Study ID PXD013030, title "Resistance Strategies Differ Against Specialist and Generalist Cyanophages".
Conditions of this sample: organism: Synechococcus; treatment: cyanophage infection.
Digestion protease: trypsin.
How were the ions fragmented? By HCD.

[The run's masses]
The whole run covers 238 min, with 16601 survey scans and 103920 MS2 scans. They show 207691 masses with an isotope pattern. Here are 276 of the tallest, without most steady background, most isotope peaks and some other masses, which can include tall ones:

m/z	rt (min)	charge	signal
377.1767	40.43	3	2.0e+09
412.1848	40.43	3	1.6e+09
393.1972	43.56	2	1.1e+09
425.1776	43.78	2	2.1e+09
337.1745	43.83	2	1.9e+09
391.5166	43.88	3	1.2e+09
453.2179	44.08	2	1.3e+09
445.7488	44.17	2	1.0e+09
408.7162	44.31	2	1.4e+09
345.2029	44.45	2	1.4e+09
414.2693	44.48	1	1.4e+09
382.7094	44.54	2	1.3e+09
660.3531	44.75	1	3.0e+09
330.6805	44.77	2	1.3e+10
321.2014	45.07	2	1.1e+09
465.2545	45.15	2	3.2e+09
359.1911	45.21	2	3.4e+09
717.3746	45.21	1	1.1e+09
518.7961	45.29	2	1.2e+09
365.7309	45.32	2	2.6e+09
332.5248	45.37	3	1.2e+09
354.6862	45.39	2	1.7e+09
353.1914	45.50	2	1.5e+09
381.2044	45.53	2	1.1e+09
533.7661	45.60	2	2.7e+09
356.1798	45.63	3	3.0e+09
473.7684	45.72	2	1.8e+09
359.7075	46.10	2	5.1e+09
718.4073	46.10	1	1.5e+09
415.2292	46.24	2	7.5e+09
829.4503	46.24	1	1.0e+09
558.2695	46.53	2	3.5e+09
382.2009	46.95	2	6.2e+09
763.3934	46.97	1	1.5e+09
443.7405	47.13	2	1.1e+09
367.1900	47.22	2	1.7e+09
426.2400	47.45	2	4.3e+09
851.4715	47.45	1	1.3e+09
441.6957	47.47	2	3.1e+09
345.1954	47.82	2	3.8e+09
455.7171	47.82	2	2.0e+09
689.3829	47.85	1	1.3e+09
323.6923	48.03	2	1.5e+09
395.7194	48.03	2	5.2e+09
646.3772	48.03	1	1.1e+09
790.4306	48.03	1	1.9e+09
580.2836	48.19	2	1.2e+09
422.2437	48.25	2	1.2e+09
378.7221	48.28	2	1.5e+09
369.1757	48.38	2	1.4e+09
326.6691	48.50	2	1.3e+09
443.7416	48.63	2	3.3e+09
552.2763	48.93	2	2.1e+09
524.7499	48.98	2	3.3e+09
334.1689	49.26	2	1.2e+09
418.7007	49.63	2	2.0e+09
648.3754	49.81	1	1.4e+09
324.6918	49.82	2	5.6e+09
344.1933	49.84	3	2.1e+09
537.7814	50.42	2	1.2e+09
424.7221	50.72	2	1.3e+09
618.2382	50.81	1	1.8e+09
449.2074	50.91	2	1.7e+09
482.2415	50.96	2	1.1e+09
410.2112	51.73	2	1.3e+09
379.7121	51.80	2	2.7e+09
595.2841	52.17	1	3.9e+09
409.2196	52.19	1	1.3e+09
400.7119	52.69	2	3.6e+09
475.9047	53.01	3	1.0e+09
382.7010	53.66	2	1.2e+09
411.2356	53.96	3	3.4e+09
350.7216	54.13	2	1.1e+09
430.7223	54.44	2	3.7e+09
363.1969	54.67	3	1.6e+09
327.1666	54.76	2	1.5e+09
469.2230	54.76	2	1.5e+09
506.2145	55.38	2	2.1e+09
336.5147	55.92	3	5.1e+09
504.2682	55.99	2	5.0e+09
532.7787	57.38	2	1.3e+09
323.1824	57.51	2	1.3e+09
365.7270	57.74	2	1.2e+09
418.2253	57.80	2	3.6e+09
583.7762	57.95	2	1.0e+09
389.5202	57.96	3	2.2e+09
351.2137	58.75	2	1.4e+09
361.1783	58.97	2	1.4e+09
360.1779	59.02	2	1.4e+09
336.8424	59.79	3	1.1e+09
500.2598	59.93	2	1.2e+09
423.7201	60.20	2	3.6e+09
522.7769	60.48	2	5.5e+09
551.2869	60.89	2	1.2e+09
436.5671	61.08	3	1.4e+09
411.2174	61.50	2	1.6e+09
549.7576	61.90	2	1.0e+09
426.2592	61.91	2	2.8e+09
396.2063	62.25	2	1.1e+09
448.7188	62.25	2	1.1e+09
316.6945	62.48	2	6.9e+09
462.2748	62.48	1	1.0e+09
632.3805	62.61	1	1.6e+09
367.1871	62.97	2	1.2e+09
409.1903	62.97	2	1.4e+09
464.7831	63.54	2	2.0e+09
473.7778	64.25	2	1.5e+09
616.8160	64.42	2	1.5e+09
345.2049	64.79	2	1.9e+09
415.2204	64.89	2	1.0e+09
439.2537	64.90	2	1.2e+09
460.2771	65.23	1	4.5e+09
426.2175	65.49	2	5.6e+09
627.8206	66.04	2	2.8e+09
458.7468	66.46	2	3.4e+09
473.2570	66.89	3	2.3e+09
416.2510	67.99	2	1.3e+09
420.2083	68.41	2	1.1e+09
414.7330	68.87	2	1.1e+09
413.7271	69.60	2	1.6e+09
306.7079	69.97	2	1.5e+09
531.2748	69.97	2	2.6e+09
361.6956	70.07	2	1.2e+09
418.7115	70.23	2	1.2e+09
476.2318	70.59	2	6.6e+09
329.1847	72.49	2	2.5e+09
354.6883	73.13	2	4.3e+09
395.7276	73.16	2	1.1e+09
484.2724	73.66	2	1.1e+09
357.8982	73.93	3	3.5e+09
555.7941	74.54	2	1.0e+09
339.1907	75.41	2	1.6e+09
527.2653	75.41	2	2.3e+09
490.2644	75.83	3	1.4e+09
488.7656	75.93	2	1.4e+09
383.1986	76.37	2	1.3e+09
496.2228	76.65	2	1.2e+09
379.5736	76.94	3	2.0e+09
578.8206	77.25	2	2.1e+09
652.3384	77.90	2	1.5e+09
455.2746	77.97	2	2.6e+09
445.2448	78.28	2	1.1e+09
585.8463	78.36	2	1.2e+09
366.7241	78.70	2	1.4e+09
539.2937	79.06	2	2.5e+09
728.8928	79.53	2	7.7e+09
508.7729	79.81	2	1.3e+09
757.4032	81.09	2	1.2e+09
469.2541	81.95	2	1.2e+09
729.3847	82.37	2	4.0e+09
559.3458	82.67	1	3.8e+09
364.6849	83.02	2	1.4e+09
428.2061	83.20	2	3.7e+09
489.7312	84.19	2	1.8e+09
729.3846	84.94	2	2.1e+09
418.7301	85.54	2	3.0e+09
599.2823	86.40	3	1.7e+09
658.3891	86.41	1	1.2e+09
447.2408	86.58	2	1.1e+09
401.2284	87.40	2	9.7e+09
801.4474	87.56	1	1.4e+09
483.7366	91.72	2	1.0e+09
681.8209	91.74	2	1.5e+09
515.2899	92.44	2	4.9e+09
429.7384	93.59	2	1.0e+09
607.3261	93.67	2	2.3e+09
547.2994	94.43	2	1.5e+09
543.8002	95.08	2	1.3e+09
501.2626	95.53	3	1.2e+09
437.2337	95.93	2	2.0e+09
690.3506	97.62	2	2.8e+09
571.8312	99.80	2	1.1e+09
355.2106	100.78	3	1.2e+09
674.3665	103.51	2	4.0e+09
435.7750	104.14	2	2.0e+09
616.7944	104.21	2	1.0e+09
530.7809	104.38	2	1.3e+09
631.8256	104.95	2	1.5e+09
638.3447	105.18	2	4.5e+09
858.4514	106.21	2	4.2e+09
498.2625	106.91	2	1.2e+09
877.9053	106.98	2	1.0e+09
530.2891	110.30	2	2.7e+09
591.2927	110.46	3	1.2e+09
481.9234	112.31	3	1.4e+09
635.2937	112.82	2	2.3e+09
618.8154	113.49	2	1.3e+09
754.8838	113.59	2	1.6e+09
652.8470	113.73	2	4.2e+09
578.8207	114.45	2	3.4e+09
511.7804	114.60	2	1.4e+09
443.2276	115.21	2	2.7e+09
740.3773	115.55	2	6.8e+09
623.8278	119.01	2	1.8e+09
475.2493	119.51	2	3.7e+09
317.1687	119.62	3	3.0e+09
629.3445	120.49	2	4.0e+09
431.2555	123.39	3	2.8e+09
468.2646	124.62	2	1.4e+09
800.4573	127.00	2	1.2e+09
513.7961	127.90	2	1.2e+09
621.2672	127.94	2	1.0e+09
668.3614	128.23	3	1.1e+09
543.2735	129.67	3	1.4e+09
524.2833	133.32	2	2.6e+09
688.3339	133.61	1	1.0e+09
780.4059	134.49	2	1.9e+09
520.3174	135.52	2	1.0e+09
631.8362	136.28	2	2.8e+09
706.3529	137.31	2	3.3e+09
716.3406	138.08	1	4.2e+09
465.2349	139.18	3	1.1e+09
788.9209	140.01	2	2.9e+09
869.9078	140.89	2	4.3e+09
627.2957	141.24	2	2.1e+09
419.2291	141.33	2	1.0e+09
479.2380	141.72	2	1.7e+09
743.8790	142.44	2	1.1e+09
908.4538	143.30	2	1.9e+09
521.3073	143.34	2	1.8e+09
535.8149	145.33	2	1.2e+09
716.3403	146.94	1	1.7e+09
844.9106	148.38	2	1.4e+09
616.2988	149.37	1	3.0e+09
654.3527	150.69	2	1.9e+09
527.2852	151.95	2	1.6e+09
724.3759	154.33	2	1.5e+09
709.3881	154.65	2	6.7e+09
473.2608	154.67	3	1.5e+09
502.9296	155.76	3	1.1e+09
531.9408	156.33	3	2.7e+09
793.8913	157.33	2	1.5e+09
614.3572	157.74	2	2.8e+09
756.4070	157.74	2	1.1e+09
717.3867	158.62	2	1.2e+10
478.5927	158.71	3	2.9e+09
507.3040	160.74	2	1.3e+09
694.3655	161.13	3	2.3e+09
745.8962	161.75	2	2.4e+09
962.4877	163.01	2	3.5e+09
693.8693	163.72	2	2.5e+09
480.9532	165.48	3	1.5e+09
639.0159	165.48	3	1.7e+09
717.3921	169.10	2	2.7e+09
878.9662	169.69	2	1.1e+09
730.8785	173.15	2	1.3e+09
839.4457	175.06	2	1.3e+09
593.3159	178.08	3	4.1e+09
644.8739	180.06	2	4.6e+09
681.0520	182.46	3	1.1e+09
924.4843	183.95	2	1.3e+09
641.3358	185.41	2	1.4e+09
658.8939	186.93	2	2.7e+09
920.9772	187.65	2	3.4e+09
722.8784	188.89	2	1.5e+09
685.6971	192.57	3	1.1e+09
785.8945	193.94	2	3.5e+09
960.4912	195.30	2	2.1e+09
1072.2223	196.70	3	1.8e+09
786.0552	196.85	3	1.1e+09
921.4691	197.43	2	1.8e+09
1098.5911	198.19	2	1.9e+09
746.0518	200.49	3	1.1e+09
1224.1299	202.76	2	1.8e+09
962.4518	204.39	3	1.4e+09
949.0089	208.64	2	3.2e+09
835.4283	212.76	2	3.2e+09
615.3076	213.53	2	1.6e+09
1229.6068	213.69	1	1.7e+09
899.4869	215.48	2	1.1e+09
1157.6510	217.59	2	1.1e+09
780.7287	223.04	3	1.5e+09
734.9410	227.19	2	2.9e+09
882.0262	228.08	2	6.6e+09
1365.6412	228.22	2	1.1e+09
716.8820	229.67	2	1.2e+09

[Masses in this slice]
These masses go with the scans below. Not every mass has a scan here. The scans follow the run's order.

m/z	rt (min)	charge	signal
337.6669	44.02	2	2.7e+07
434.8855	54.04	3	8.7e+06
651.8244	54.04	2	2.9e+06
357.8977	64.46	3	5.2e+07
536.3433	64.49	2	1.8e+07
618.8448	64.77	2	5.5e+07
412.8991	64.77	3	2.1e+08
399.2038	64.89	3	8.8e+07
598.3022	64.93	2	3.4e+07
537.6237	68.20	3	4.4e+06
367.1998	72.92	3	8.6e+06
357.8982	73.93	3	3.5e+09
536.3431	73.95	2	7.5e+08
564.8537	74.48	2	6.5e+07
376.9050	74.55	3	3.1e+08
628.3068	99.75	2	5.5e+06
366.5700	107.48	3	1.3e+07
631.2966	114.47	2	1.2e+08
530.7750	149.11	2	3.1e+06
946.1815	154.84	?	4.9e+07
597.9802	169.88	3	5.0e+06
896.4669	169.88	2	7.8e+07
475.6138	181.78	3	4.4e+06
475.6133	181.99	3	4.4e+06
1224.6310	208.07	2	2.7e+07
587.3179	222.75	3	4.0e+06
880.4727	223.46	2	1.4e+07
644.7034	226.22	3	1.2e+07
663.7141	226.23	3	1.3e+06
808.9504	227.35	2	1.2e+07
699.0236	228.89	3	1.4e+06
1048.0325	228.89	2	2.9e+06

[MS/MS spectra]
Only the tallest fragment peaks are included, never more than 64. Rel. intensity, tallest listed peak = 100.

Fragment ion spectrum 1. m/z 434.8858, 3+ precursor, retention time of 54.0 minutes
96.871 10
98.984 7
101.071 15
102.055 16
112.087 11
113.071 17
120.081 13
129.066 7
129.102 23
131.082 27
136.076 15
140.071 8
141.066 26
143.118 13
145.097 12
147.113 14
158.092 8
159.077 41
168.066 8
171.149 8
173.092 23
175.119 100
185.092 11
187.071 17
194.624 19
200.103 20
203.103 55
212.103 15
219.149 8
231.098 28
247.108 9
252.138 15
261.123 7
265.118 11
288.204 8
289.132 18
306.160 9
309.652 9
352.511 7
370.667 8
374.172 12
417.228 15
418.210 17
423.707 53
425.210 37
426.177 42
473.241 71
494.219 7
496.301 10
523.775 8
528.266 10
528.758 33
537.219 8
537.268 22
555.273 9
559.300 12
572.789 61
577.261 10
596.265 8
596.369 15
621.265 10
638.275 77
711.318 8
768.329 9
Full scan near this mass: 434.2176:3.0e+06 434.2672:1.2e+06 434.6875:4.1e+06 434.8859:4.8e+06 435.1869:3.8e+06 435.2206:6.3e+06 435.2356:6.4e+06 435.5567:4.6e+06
Peak assignments: 101.071 Imm-Q; 102.055 Imm-E; 112.087 Imm-R-NH3; 131.082 a2; 141.066 b2-H2O; 145.097 TA-CO internal; 158.092 y1-NH3; 159.077 b2; 173.092 TA internal; 175.119 y1; 194.624 y3^2; 200.103 AQ internal; 212.103 b3-H2O; 252.138 y4^2; 309.652 y5^2; 374.172 y6^2; 423.707 y7^2; 473.241 y8^2; 528.266 y9-H2O^2; 528.758 y9-NH3^2; 537.268 y9^2; 572.789 y10^2
Top hit: GTAQVVEN(+0.98)DGRR
Probability correct: 99%

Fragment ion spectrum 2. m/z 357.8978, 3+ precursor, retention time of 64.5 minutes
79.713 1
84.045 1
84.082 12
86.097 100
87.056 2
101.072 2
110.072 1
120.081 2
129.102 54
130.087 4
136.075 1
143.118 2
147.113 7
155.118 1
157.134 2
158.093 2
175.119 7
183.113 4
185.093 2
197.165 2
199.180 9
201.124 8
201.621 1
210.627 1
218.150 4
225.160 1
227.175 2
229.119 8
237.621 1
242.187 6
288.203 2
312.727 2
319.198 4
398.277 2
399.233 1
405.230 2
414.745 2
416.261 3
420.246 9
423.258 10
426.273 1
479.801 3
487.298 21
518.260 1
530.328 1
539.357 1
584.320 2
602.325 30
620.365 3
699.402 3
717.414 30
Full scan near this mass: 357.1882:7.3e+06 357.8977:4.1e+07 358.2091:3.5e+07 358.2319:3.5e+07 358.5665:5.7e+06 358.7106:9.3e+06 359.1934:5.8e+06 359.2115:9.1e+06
Peak assignments: 84.082 Imm-K-NH3; 86.097 Imm-L/I; 129.102 y1-H2O; 130.087 y1-NH3; 147.113 y1; 185.093 PS internal; 199.180 a2; 201.124 y2-NH3; 201.621 y4-H2O^2; 210.627 y4^2; 218.150 y2; 227.175 b2; 242.187 LK internal; 319.198 y3; 414.745 y8-NH3^2; 420.246 y4; 423.258 y8^2; 426.273 LKPS internal; 479.801 y9^2; 539.357 b5; 620.365 y6; 699.402 y7-H2O; 717.414 y7
Top hit: LLKPSITTAK
Probability correct: 99%

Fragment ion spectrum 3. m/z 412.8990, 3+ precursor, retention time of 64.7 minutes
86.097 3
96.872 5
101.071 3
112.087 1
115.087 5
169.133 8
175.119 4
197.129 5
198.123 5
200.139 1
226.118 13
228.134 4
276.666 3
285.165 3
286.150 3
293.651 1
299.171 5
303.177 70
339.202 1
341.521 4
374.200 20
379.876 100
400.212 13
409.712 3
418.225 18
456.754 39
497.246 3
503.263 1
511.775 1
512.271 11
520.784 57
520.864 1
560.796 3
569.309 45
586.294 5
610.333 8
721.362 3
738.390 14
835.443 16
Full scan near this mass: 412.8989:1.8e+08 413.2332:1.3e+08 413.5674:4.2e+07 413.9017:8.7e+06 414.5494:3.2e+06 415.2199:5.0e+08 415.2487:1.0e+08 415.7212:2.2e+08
Peak assignments: 86.097 Imm-L/I; 101.071 Imm-Q; 112.087 Imm-R-NH3; 169.133 a2; 175.119 y1; 197.129 b2; 198.123 PQ-CO internal; 226.118 PQ internal; 285.165 y2-H2O; 286.150 y2-NH3; 293.651 y5^2; 299.171 QLG internal; 303.177 y2; 339.202 PQL internal; 379.876 y10^3; 400.212 y7^2; 456.754 y8^2; 511.775 y9-H2O^2; 512.271 y9-NH3^2; 520.784 y9^2; 560.796 y10-NH3^2; 569.309 y10^2; 586.294 y5
Top hit: VPQLGRPADQR
Probability correct: 99%

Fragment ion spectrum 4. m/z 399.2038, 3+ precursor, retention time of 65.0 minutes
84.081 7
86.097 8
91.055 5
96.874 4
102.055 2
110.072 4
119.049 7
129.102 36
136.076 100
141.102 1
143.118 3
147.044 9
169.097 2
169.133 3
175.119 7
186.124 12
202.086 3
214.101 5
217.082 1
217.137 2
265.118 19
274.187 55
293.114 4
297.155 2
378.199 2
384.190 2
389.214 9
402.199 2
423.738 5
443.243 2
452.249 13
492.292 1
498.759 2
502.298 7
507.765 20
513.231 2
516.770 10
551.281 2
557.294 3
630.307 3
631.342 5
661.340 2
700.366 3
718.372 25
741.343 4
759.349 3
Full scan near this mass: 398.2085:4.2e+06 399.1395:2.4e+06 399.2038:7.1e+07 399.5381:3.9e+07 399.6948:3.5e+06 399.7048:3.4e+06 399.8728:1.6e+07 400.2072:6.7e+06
Peak assignments: 84.081 Imm-K-NH3; 86.097 Imm-L/I; 102.055 Imm-E; 136.076 Imm-Y; 175.119 y1; 186.124 GK internal; 217.082 SE internal; 265.118 a2; 274.187 y2; 293.114 b2; 389.214 y3; 402.199 EGKS internal; 423.738 y7^2; 443.243 y8-H2O^2; 452.249 y8^2; 502.298 y4; 507.765 y9-H2O^2; 516.770 y9^2; 631.342 y5; 700.366 y6-H2O; 718.372 y6
Top hit: YEGKSELDVR
Probability correct: 99%

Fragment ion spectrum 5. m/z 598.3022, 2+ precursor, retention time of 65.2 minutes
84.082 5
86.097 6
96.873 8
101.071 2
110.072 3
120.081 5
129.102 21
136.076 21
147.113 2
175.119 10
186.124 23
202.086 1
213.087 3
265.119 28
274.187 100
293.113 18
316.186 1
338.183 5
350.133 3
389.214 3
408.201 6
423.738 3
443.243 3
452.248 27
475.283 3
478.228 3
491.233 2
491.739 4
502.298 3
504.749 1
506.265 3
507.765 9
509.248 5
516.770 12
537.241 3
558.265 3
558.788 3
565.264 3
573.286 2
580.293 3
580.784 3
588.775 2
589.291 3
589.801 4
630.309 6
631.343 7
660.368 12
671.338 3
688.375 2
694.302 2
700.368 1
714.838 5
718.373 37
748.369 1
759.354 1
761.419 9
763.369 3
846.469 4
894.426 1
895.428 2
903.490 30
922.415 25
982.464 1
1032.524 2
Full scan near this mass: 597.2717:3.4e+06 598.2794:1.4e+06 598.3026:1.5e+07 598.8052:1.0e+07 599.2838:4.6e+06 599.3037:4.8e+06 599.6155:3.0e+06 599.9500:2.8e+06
Same neutral mass as scan 4, in a different charge state and at about the same time. The peaks in common include that scan's y2, y3, y4, y5, y6, y7^2, y8^2 and y9^2.
Peak assignments: 84.082 Imm-K-NH3; 86.097 Imm-L/I; 136.076 Imm-Y; 175.119 y1; 186.124 GK internal; 265.119 a2; 274.187 y2; 293.113 b2; 350.133 b3; 389.214 y3; 423.738 y7^2; 443.243 y8-H2O^2; 452.248 y8^2; 478.228 b4; 502.298 y4; 507.765 y9-H2O^2; 516.770 y9^2; 565.264 b5; 589.291 p-H2O^2; 631.343 y5; 694.302 b6; 700.368 y6-H2O; 718.373 y6; 846.469 y7; 894.426 a8; 903.490 y8; 922.415 b8; 1032.524 y9
Top hit: YEGKSELDVR
Probability correct: 99%

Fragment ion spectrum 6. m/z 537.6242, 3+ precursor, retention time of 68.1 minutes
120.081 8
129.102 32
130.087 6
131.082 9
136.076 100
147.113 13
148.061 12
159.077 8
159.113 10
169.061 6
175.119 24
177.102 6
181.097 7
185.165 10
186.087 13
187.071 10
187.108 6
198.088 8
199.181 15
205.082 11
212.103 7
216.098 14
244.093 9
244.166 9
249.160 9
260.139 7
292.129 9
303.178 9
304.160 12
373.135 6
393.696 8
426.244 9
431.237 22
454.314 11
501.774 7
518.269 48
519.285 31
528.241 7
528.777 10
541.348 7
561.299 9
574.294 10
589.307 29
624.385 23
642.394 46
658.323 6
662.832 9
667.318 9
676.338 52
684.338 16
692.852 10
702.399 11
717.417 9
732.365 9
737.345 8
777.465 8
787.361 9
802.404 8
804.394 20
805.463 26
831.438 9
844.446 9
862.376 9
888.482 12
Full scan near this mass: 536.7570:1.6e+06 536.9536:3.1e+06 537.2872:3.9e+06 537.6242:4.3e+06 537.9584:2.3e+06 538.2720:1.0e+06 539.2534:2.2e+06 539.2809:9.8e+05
Peak assignments: 120.081 b2-NH3^2; 131.082 SA-CO internal; 136.076 Imm-Y; 159.077 SA internal; 159.113 VS-CO internal; 175.119 y1; 186.087 GAG internal; 187.108 VS internal; 198.088 QS-H2O internal; 216.098 QS internal; 292.129 YQ internal; 303.178 y3; 393.696 y9-H2O^2; 431.237 y5; 454.314 b4; 501.774 b9-H2O^2; 518.269 y6; 541.348 b5; 589.307 y7; 624.385 b6-H2O; 642.394 b6; 658.323 y8-H2O; 676.338 y8; 777.465 a7; 804.394 y9; 805.463 b7
Top hit: RVVVSTYQSASGAGAR picked at isotope +2
Probability correct: 99%

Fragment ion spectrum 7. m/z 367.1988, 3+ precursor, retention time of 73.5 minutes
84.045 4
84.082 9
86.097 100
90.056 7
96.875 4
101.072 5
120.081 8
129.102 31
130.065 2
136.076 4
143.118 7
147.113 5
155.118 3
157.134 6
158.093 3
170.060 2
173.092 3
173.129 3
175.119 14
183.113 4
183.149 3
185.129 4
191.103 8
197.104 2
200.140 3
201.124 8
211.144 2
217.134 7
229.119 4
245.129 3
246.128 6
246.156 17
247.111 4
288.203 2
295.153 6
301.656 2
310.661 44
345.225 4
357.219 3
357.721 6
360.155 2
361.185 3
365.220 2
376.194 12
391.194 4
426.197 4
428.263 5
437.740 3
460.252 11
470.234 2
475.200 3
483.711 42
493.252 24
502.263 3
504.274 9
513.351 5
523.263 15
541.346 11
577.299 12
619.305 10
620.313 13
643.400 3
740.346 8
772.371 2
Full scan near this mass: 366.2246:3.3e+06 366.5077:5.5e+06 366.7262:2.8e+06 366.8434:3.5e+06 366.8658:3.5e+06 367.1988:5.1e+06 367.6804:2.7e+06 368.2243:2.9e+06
Peak assignments: 84.045 Imm-Q-NH3; 86.097 Imm-L/I; 101.072 Imm-Q; 143.118 a2; 158.093 y1-NH3; 175.119 y1; 245.129 y4^2; 246.156 y2; 361.185 y3; 493.252 y8^2; 772.371 y6
Top hit: IGRPWQDAR picked at isotope +1
Probability correct: 85%

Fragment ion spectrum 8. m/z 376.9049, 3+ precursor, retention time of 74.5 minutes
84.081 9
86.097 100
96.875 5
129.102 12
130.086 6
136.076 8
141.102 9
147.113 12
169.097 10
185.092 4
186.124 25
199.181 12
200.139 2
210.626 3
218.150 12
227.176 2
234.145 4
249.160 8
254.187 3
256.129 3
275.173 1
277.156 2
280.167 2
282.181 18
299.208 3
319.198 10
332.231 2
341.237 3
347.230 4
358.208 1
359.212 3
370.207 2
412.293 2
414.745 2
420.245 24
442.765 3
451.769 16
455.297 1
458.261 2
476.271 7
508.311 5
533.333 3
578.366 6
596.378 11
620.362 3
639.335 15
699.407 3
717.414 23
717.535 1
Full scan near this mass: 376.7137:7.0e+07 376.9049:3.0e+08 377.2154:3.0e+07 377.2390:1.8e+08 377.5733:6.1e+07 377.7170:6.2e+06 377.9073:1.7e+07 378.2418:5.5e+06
Compared with scan 2, the neutral mass is about 57.02 Da heavier. The peaks in common include scan 2's b2, y1, y2, y3, y4, y4^2, y6 and y7. Shifted by that mass, divided by the ion's charge: that scan's b5 to 596.378, y8^2 to 451.769, y9^2 to 508.311.
Peak assignments: 84.081 Imm-K-NH3; 86.097 Imm-L/I; 129.102 y1-H2O; 130.086 y1-NH3; 147.113 y1; 185.092 PS internal; 199.181 a2; 200.139 y2-H2O; 210.626 y4^2; 218.150 y2; 227.176 b2; 299.208 LK(+57.02) internal; 319.198 y3; 359.212 y7^2; 370.207 K(+57.02)PS internal; 412.293 b3; 420.245 y4; 442.765 y8-H2O^2; 451.769 y8^2; 508.311 y9^2; 533.333 y5; 578.366 b5-H2O; 596.378 b5; 620.362 y6; 699.407 y7-H2O; 717.414 y7
Top hit: LLK(+57.02)PSITTAK
Probability correct: 90%

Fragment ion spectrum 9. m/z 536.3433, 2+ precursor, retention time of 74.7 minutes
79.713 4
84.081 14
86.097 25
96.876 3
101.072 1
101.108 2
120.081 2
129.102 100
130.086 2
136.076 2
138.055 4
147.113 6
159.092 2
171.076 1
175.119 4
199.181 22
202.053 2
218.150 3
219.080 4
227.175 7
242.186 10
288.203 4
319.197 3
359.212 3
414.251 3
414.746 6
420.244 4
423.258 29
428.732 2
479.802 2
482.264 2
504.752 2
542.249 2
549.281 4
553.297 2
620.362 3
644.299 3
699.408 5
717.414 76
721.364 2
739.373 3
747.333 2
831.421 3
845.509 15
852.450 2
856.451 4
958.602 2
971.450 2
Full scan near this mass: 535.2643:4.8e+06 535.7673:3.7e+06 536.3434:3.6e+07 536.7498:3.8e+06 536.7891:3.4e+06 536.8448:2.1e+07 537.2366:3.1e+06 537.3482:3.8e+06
The same neutral mass as scan 2, in a different charge state, but 10 min later. Shared peaks include that scan's y1, y2, y3, y4, y6, y7, y8^2 and y9^2.
Peak assignments: 84.081 Imm-K-NH3; 86.097 Imm-L/I; 101.108 Imm-K; 129.102 y1-H2O; 130.086 y1-NH3; 147.113 y1; 199.181 a2; 218.150 y2; 227.175 b2; 242.186 LK internal; 319.197 y3; 359.212 y7^2; 414.251 y8-H2O^2; 414.746 y8-NH3^2; 420.244 y4; 423.258 y8^2; 479.802 y9^2; 620.362 y6; 699.408 y7-H2O; 717.414 y7; 845.509 y8; 958.602 y9
Top hit: LLKPSITTAK
Probability correct: 99%

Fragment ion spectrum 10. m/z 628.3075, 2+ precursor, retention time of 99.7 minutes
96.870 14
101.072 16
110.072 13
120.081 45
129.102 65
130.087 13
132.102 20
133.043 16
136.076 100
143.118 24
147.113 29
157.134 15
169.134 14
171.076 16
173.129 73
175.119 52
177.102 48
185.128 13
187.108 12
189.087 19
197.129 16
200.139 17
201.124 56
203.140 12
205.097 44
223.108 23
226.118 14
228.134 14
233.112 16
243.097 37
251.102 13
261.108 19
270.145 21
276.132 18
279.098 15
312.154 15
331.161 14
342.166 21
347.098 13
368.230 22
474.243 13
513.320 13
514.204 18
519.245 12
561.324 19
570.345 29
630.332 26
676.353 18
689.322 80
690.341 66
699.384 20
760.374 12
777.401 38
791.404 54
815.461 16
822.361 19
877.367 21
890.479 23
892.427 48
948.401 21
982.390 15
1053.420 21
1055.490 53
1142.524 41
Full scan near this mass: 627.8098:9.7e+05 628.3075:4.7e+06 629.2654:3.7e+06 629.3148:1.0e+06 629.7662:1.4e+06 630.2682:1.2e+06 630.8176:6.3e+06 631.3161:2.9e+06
Peak assignments: 129.102 y1-H2O; 130.087 y1-NH3; 136.076 Imm-Y; 147.113 y1; 173.129 a2; 201.124 b2; 519.245 y9-H2O^2; 561.324 y5; 676.353 y6; 760.374 y7-NH3; 777.401 y7; 892.427 y8; 1055.490 y9; 1142.524 y10
Top hit: LSYDTDATIEK
Probability correct: 99%

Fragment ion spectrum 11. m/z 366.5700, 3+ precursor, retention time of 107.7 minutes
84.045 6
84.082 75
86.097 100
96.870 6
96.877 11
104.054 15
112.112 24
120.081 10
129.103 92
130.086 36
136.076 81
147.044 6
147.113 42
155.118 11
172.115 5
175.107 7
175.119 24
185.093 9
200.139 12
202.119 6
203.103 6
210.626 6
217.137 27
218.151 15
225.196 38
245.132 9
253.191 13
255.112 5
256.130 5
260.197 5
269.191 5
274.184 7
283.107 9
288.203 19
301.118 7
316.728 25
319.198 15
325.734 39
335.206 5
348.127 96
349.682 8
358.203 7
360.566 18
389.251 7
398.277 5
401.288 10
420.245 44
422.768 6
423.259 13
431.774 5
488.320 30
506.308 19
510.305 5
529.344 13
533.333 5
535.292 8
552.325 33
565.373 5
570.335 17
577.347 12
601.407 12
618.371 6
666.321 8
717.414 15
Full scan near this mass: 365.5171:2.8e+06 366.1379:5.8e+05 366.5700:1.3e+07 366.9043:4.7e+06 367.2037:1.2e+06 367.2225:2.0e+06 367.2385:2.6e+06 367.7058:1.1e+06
Against scan 9, this peptide measures about 26.02 Da heavier. Recurring here: that scan's y1, y2, y3, y4, y7 and y8^2. Shifted by that mass: scan 9's b2 to 253.191.
Peak assignments: 84.082 Imm-K-NH3; 86.097 Imm-L/I; 112.112 a1; 129.103 y1-H2O; 130.086 y1-NH3; 147.113 y1; 200.139 y2-H2O; 210.626 y4^2; 218.151 y2; 225.196 a2; 253.191 b2; 274.184 b5-H2O^2; 319.198 y3; 360.566 p-H2O^3; 420.245 y4; 423.259 y8^2; 431.774 b8-H2O^2; 533.333 y5; 565.373 b5; 717.414 y7
Top hit: (+26.02)-LLKPSITTAK
Probability correct: 80%

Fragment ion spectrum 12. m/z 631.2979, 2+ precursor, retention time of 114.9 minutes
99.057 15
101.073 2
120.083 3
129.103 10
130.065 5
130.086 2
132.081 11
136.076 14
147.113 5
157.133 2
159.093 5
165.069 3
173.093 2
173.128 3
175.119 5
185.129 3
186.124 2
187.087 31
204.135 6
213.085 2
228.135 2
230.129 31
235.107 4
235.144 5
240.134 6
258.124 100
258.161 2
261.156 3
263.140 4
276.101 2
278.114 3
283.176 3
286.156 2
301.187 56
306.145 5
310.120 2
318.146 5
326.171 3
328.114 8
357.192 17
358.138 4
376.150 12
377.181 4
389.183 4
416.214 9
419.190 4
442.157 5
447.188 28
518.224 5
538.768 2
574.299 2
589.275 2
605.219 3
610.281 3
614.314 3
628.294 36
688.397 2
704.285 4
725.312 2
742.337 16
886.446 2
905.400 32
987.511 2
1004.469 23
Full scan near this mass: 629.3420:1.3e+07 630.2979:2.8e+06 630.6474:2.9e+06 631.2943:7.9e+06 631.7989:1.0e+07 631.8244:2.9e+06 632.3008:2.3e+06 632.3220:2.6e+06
Peak assignments: 129.103 y1-H2O; 130.086 y1-NH3; 136.076 Imm-Y; 147.113 y1; 159.093 Imm-W; 186.124 y2-H2O; 204.135 y2; 213.085 PD internal; 230.129 a2; 235.144 VY-CO internal; 258.124 b2; 258.161 WV-CO internal; 263.140 VY internal; 278.114 YN internal; 283.176 y3-H2O; 286.156 WV internal; 301.187 y3; 328.114 PDD internal; 357.192 b3; 377.181 VYN internal; 416.214 y4; 442.157 NPDD internal; 610.281 y6-H2O; 628.294 y6; 725.312 y7-NH3; 742.337 y7; 905.400 y8; 1004.469 y9
Top hit: AWVYNPDDPGK
Probability correct: 99%

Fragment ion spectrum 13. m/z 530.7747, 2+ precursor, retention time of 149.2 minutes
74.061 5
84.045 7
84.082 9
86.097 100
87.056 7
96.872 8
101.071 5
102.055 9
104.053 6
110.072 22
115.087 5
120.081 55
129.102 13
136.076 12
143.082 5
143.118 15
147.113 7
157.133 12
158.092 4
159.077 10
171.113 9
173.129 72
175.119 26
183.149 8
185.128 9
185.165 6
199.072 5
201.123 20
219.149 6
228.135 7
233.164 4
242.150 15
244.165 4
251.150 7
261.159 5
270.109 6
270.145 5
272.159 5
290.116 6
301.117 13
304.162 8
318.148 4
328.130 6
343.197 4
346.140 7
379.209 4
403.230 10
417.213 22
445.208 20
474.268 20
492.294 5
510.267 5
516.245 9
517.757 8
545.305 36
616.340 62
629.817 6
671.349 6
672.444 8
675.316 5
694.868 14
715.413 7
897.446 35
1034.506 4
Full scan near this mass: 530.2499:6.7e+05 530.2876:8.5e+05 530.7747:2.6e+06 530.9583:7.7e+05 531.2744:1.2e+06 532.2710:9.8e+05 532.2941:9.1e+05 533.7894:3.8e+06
Peak assignments: 84.045 a1; 101.071 Imm-Q; 102.055 Imm-E; 120.081 Imm-F; 158.092 y1-NH3; 175.119 y1; 199.072 b2; 242.150 VAA internal; 304.162 y2; 318.148 a3; 328.130 b3-H2O; 346.140 b3; 403.230 y3; 417.213 a4; 445.208 b4; 474.268 y4; 516.245 b5; 545.305 y5; 616.340 y6; 715.413 y7
Top hit: (-17.03)-QSFVAAAVER
Probability correct: 99%

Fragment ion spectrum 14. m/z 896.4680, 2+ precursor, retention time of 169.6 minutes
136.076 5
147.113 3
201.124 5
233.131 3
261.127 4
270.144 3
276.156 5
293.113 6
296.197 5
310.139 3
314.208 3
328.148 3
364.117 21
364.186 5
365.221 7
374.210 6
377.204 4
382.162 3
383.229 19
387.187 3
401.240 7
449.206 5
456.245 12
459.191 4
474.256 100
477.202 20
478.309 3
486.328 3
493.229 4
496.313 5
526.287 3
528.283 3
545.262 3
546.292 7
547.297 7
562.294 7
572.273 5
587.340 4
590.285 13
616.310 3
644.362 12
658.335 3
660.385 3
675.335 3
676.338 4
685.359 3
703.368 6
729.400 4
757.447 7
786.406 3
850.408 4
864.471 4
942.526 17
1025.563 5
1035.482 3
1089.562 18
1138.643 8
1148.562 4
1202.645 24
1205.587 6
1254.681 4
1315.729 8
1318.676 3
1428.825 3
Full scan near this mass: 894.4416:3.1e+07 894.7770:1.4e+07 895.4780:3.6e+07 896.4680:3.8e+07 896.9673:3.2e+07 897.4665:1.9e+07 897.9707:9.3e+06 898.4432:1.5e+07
Peak assignments: 147.113 y1; 233.131 M(+15.99)L-CO internal; 261.127 M(+15.99)L internal; 276.156 y2; 310.139 PTE-H2O internal; 328.148 PTE internal; 364.117 b3; 374.210 M(+15.99)LL internal; 377.204 y3; 449.206 a4; 456.245 y4-H2O; 459.191 b4-H2O; 474.256 y4; 477.202 b4; 526.287 b5-CH4SO; 562.294 a5; 572.273 b5-H2O; 587.340 y5; 590.285 b5; 644.362 y6; 685.359 b6-H2O; 703.368 b6; 757.447 y7; 786.406 b7-CH4SO; 850.408 b7; 864.471 p-CH4SO^2; 942.526 y9; 1025.563 y10-CH4SO; 1035.482 b9; 1089.562 y10; 1138.643 y11-CH4SO; 1148.562 b10; 1202.645 y11; 1205.587 b11; 1254.681 b12-CH4SO; 1315.729 y12; 1318.676 b12; 1428.825 y13
Top hit: SEM(+15.99)LLLM(+15.99)GQLGIPTEK
Probability correct: 99%

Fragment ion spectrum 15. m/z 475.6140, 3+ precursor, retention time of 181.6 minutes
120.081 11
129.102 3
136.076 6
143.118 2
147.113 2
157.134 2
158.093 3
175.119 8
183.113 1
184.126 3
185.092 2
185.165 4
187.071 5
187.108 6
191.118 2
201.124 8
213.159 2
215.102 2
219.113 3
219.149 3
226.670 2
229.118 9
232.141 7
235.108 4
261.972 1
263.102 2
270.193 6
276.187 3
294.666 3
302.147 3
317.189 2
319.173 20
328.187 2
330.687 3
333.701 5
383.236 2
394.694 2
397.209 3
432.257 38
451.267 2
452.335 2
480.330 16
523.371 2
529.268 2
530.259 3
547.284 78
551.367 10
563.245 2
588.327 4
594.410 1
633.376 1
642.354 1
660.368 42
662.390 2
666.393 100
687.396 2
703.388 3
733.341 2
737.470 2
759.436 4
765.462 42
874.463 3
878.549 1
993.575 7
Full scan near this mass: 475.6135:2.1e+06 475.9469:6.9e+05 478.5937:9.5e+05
Peak assignments: 158.093 y1-NH3; 175.119 y1; 183.113 LS-H2O internal; 184.126 b3^2; 185.165 VL-CO internal; 187.071 AD internal; 187.108 DV-CO internal; 201.124 LS internal; 213.159 VL internal; 215.102 DV internal; 229.118 LD internal; 232.141 y2; 270.193 b2; 276.187 b5^2; 302.147 y3-NH3; 319.173 y3; 328.187 DVL internal; 330.687 y6^2; 333.701 b6^2; 383.236 b7^2; 397.209 PLAD internal; 432.257 y4; 452.335 a4; 480.330 b4; 523.371 a5; 529.268 y5-H2O; 530.259 y5-NH3; 547.284 y5; 551.367 b5; 642.354 y6-H2O; 660.368 y6; 666.393 b6; 737.470 a7; 759.436 y7; 765.462 b7; 874.463 y8; 878.549 b8; 993.575 b9
Top hit: RLPLADVLDLSGR
Probability correct: 99%

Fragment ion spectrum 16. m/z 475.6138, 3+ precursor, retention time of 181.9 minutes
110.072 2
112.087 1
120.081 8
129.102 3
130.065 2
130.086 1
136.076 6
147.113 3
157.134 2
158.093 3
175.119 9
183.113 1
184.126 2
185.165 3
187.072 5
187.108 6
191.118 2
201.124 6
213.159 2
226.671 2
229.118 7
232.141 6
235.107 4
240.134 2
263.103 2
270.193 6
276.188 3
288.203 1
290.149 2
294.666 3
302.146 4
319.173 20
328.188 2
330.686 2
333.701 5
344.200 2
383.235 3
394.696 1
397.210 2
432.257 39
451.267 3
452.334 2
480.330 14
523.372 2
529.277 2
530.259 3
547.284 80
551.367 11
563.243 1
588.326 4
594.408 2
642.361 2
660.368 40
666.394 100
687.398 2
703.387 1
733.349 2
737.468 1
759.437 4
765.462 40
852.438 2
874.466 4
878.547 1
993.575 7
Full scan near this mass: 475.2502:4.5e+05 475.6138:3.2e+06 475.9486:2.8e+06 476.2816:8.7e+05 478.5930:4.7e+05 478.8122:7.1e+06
Same precursor as scan 15 and at about the same time. The peaks in common include scan 15's y2, y3, y4, y5, y6, y6^2, y7 and y8.
Peak assignments: 112.087 Imm-R-NH3; 158.093 y1-NH3; 175.119 y1; 183.113 LS-H2O internal; 184.126 b3^2; 185.165 VL-CO internal; 187.072 AD internal; 201.124 LS internal; 213.159 VL internal; 229.118 LD internal; 232.141 y2; 270.193 b2; 276.188 b5^2; 302.146 y3-NH3; 319.173 y3; 328.188 DVL internal; 330.686 y6^2; 333.701 b6^2; 383.235 b7^2; 397.210 PLAD internal; 432.257 y4; 452.334 a4; 480.330 b4; 523.372 a5; 529.277 y5-H2O; 530.259 y5-NH3; 547.284 y5; 551.367 b5; 642.361 y6-H2O; 660.368 y6; 666.394 b6; 737.468 a7; 759.437 y7; 765.462 b7; 874.466 y8; 878.547 b8; 993.575 b9
Top hit: RLPLADVLDLSGR
Probability correct: 99%

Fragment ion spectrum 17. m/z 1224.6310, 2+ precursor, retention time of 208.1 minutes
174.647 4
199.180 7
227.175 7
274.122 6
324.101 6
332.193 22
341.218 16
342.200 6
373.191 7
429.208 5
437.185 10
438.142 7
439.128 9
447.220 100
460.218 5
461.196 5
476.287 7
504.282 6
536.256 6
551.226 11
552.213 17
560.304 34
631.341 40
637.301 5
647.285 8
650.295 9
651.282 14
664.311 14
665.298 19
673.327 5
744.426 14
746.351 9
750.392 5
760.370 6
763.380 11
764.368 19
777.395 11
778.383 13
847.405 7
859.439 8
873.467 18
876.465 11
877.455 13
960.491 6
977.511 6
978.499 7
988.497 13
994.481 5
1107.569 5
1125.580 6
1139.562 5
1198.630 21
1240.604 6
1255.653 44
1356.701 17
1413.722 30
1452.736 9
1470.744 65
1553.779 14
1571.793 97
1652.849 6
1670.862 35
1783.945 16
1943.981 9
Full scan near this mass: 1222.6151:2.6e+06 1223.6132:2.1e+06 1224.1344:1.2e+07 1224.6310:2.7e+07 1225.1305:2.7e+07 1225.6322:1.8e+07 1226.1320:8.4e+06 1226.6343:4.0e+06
Peak assignments: none made
Top hit: no confident match

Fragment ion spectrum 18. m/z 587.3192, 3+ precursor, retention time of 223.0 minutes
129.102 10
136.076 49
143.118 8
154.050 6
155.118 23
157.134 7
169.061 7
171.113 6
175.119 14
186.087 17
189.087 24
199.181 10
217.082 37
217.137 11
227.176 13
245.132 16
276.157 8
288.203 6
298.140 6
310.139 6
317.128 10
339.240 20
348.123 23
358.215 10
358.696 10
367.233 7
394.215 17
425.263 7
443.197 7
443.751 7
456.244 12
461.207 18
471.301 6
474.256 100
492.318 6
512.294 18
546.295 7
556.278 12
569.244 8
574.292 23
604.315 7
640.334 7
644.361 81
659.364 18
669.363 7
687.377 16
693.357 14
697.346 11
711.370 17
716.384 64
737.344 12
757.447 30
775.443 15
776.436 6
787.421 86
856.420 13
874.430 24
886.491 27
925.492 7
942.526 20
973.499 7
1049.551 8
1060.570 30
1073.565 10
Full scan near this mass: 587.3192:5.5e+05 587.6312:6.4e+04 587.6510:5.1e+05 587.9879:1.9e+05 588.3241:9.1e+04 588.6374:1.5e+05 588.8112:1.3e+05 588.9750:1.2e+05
Against scan 14, this peptide measures about 31.99 Da lighter. Recurring here: that scan's y2, y4, y6, y7 and y9.
Peak assignments: 129.102 y1-H2O; 189.087 a2; 217.082 b2; 276.157 y2; 317.128 MGQ internal; 348.123 b3; 358.215 MLL internal; 443.197 b4-H2O; 456.244 y4-H2O; 461.207 b4; 471.301 MLLL internal; 474.256 y4; 546.295 a5; 556.278 b5-H2O; 574.292 b5; 644.361 y6; 669.363 b6-H2O; 687.377 b6; 757.447 y7; 925.492 y9-NH3; 942.526 y9; 1073.565 y10
Top hit: SEMLLLMGQLGIPTEK
Probability correct: 99%

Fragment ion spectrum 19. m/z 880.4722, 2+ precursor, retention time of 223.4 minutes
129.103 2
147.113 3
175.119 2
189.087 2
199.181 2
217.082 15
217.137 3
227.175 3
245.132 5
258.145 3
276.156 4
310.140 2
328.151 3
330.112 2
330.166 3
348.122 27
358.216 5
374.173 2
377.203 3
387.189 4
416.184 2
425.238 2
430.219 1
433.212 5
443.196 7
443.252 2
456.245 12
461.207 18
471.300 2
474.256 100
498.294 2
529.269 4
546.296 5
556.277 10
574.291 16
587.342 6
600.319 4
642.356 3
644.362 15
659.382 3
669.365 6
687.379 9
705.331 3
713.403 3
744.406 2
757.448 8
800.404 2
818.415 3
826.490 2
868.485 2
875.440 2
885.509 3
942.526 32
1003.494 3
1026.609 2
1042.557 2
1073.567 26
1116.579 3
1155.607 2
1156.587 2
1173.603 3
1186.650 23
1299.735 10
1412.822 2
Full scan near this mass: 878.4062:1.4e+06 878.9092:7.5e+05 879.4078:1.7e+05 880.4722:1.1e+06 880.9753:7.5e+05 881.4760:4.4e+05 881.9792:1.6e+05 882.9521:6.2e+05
The same neutral mass as scan 18, in a different charge state and at about the same time. Shared peaks include that scan's b5, b6, y2, y4, y6, y7, y9 and y10.
Peak assignments: 129.103 y1-H2O; 147.113 y1; 189.087 a2; 199.181 LL-CO internal; 217.082 b2; 217.137 ML-CO internal; 227.175 LL internal; 245.132 ML internal; 258.145 y2-H2O; 276.156 y2; 310.140 PTE-H2O internal; 328.151 PTE internal; 330.112 b3-H2O; 348.122 b3; 358.216 MLL internal; 374.173 EML internal; 377.203 y3; 433.212 a4; 443.196 b4-H2O; 443.252 y8^2; 456.245 y4-H2O; 461.207 b4; 471.300 MLLL internal; 474.256 y4; 546.296 a5; 556.277 b5-H2O; 574.291 b5; 587.342 y5; 644.362 y6; 659.382 a6; 669.365 b6-H2O; 687.379 b6; 757.448 y7; 800.404 b7-H2O; 818.415 b7; 868.485 y8-NH3; 875.440 b8; 885.509 y8; 942.526 y9; 1003.494 b9; 1073.567 y10; 1116.579 b10; 1173.603 b11; 1186.650 y11; 1299.735 y12; 1412.822 y13
Top hit: SEMLLLMGQLGIPTEK
Probability correct: 99%

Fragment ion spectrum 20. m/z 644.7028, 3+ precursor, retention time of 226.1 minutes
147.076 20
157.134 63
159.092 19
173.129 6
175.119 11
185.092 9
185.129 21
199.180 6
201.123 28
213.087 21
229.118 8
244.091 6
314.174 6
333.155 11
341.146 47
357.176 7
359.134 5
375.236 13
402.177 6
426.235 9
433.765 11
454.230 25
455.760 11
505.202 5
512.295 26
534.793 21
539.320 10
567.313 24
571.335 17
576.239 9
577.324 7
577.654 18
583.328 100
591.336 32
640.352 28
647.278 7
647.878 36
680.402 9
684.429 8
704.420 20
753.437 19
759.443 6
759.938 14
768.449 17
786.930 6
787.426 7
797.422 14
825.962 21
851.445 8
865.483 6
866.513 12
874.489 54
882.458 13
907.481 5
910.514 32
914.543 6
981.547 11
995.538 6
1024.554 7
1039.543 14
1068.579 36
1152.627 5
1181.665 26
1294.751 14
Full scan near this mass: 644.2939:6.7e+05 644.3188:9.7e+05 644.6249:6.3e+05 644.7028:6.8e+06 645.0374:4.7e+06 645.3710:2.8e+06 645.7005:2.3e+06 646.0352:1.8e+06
Peak assignments: 157.134 a2; 173.129 LS-CO internal; 175.119 y1; 185.092 PD-CO internal; 185.129 b2; 201.123 LS internal; 213.087 PD internal; 229.118 DL internal; 244.091 DQ internal; 341.146 PDQ internal; 357.176 DQL internal; 375.236 y3; 433.765 y7^2; 454.230 LPDQ internal; 512.295 y4; 534.793 y9^2; 567.313 PDQLL internal; 583.328 y15^3; 591.336 y10^2; 640.352 y5; 647.878 y11^2; 680.402 PDQLLL internal; 704.420 y12^2; 753.437 y6; 759.443 y13-H2O^2; 759.938 y13-NH3^2; 768.449 y13^2; 825.962 y14^2; 865.483 y15-H2O^2; 866.513 y7; 874.489 y15^2; 981.547 y8; 1068.579 y9; 1181.665 y10; 1294.751 y11
Top hit: ALPDQLLLSDLLQHTVR
Probability correct: 99%

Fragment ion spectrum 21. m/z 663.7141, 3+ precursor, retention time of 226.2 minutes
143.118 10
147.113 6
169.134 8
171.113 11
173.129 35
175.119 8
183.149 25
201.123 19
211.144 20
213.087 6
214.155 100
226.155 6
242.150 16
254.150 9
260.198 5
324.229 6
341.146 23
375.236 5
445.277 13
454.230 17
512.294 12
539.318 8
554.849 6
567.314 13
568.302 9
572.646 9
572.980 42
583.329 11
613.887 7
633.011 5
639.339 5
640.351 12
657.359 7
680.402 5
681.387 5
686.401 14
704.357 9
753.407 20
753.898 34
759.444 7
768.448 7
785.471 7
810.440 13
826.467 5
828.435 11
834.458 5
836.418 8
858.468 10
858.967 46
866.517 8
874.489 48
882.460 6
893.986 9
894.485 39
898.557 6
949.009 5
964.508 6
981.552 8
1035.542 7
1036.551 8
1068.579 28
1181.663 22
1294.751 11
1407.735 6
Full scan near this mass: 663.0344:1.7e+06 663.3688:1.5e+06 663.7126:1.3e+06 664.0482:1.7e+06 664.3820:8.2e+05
Peak assignments: 175.119 y1; 214.155 a2; 242.150 b2; 341.146 PDQ internal; 375.236 y3; 454.230 b4; 512.294 y4; 567.314 PDQLL internal; 583.329 y15^3; 640.351 y5; 680.402 PDQLLL internal; 759.444 y13-H2O^2; 768.448 y13^2; 858.468 b15^2; 866.517 y7; 874.489 y15^2; 981.552 y8; 1068.579 y9; 1181.663 y10; 1294.751 y11
Top hit: (+57.02)-ALPDQLLLSDLLQHTVR
Probability correct: 35%

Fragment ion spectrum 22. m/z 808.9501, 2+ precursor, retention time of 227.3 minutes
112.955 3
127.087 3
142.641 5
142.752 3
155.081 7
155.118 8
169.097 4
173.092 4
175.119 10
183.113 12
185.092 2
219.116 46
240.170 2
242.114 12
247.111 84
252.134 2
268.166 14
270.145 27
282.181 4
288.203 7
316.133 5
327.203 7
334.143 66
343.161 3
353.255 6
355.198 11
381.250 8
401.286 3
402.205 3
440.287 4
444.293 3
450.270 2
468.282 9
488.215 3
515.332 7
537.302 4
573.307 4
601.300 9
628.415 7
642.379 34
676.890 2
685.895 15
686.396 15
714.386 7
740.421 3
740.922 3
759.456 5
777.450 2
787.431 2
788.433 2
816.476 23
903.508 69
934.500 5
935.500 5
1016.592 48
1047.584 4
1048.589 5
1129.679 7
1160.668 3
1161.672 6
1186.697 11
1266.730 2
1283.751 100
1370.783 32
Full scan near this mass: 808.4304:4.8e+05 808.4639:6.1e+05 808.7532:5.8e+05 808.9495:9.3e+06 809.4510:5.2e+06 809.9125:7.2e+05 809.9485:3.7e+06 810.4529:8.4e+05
Peak assignments: 127.087 PG-CO internal; 155.081 PG internal; 175.119 y1; 183.113 b2-CH4SO; 185.092 SP internal; 219.116 a2; 242.114 SPG internal; 247.111 b2; 268.166 PGL internal; 270.145 b3-CH4SO; 288.203 y2; 316.133 b3-H2O; 334.143 b3; 355.198 SPGL internal; 381.250 PGLI internal; 401.286 y3; 468.282 PGLIS internal; 488.215 b5; 515.332 y4; 537.302 b6-CH4SO; 573.307 a6; 601.300 b6; 628.415 y5; 642.379 y12^2; 676.890 y13-H2O^2; 685.895 y13^2; 686.396 y13^2+i; 714.386 b7; 759.456 y6; 816.476 y7; 903.508 y8; 1016.592 y9; 1129.679 y10; 1186.697 y11; 1266.730 y12-NH3; 1283.751 y12; 1370.783 y13
Top hit: M(+15.99)VSPGLISGMLNILR
Probability correct: 99%

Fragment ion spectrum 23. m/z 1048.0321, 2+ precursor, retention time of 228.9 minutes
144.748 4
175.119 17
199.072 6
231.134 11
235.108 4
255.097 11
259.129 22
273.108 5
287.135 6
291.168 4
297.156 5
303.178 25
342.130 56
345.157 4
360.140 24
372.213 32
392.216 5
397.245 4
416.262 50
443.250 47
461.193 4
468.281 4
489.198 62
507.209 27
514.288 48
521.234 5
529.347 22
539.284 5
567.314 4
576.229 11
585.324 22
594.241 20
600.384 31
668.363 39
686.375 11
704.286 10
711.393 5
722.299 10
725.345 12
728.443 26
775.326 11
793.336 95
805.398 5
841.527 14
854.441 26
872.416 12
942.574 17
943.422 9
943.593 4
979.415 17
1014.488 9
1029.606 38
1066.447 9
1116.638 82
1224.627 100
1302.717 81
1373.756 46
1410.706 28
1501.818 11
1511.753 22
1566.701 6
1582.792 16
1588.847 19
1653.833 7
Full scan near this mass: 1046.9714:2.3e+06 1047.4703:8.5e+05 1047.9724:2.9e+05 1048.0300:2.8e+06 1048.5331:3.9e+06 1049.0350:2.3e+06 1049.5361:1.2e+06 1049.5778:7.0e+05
Peak assignments: 175.119 y1; 235.108 SF internal; 255.097 b2-H2O; 273.108 b2; 287.135 SQA internal; 303.178 y2; 342.130 b3-H2O; 345.157 AWS internal; 360.140 b3; 416.262 y3; 489.198 b4-H2O; 507.209 b4; 529.347 y4; 576.229 b5-H2O; 594.241 b5; 600.384 y5; 704.286 b6-H2O; 722.299 b6; 728.443 y6; 775.326 b7-H2O; 793.336 b7; 841.527 y7; 942.574 y8; 979.415 b8; 1029.606 y9; 1066.447 b9; 1116.638 y10; 1302.717 y11; 1373.756 y12; 1501.818 y13; 1566.701 b14; 1588.847 y14
Top hit: (+42.01)-TESFSQAWSSTLQALLQR
Probability correct: 99%

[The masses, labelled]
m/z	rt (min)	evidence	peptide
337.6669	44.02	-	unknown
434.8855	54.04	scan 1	GTAQVVEN(+0.98)DGRR
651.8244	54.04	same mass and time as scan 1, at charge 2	GTAQVVEN(+0.98)DGRR
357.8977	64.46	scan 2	LLKPSITTAK
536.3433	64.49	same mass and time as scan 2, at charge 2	LLKPSITTAK
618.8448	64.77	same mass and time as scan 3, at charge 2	VPQLGRPADQR
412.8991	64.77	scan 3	VPQLGRPADQR
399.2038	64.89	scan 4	YEGKSELDVR
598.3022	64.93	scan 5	YEGKSELDVR
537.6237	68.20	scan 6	RVVVSTYQSASGAGAR picked at isotope +2
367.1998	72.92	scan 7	IGRPWQDAR picked at isotope +1
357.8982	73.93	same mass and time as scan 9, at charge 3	LLKPSITTAK
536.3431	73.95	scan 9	LLKPSITTAK
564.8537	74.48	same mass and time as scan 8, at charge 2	LLK(+57.02)PSITTAK
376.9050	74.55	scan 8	LLK(+57.02)PSITTAK
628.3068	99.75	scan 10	LSYDTDATIEK
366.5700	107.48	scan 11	(+26.02)-LLKPSITTAK (uncertain)
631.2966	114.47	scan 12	AWVYNPDDPGK
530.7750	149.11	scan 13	(-17.03)-QSFVAAAVER
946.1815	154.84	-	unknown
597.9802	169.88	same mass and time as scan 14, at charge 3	SEM(+15.99)LLLM(+15.99)GQLGIPTEK
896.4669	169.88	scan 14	SEM(+15.99)LLLM(+15.99)GQLGIPTEK
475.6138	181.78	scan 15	RLPLADVLDLSGR
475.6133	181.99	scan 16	RLPLADVLDLSGR
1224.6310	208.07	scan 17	unknown
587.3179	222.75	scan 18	SEMLLLMGQLGIPTEK
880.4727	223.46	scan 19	SEMLLLMGQLGIPTEK
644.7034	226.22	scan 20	ALPDQLLLSDLLQHTVR
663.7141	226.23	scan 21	(+57.02)-ALPDQLLLSDLLQHTVR (only a guess)
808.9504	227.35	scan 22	M(+15.99)VSPGLISGMLNILR
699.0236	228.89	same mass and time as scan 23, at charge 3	(+42.01)-TESFSQAWSSTLQALLQR
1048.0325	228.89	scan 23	(+42.01)-TESFSQAWSSTLQALLQR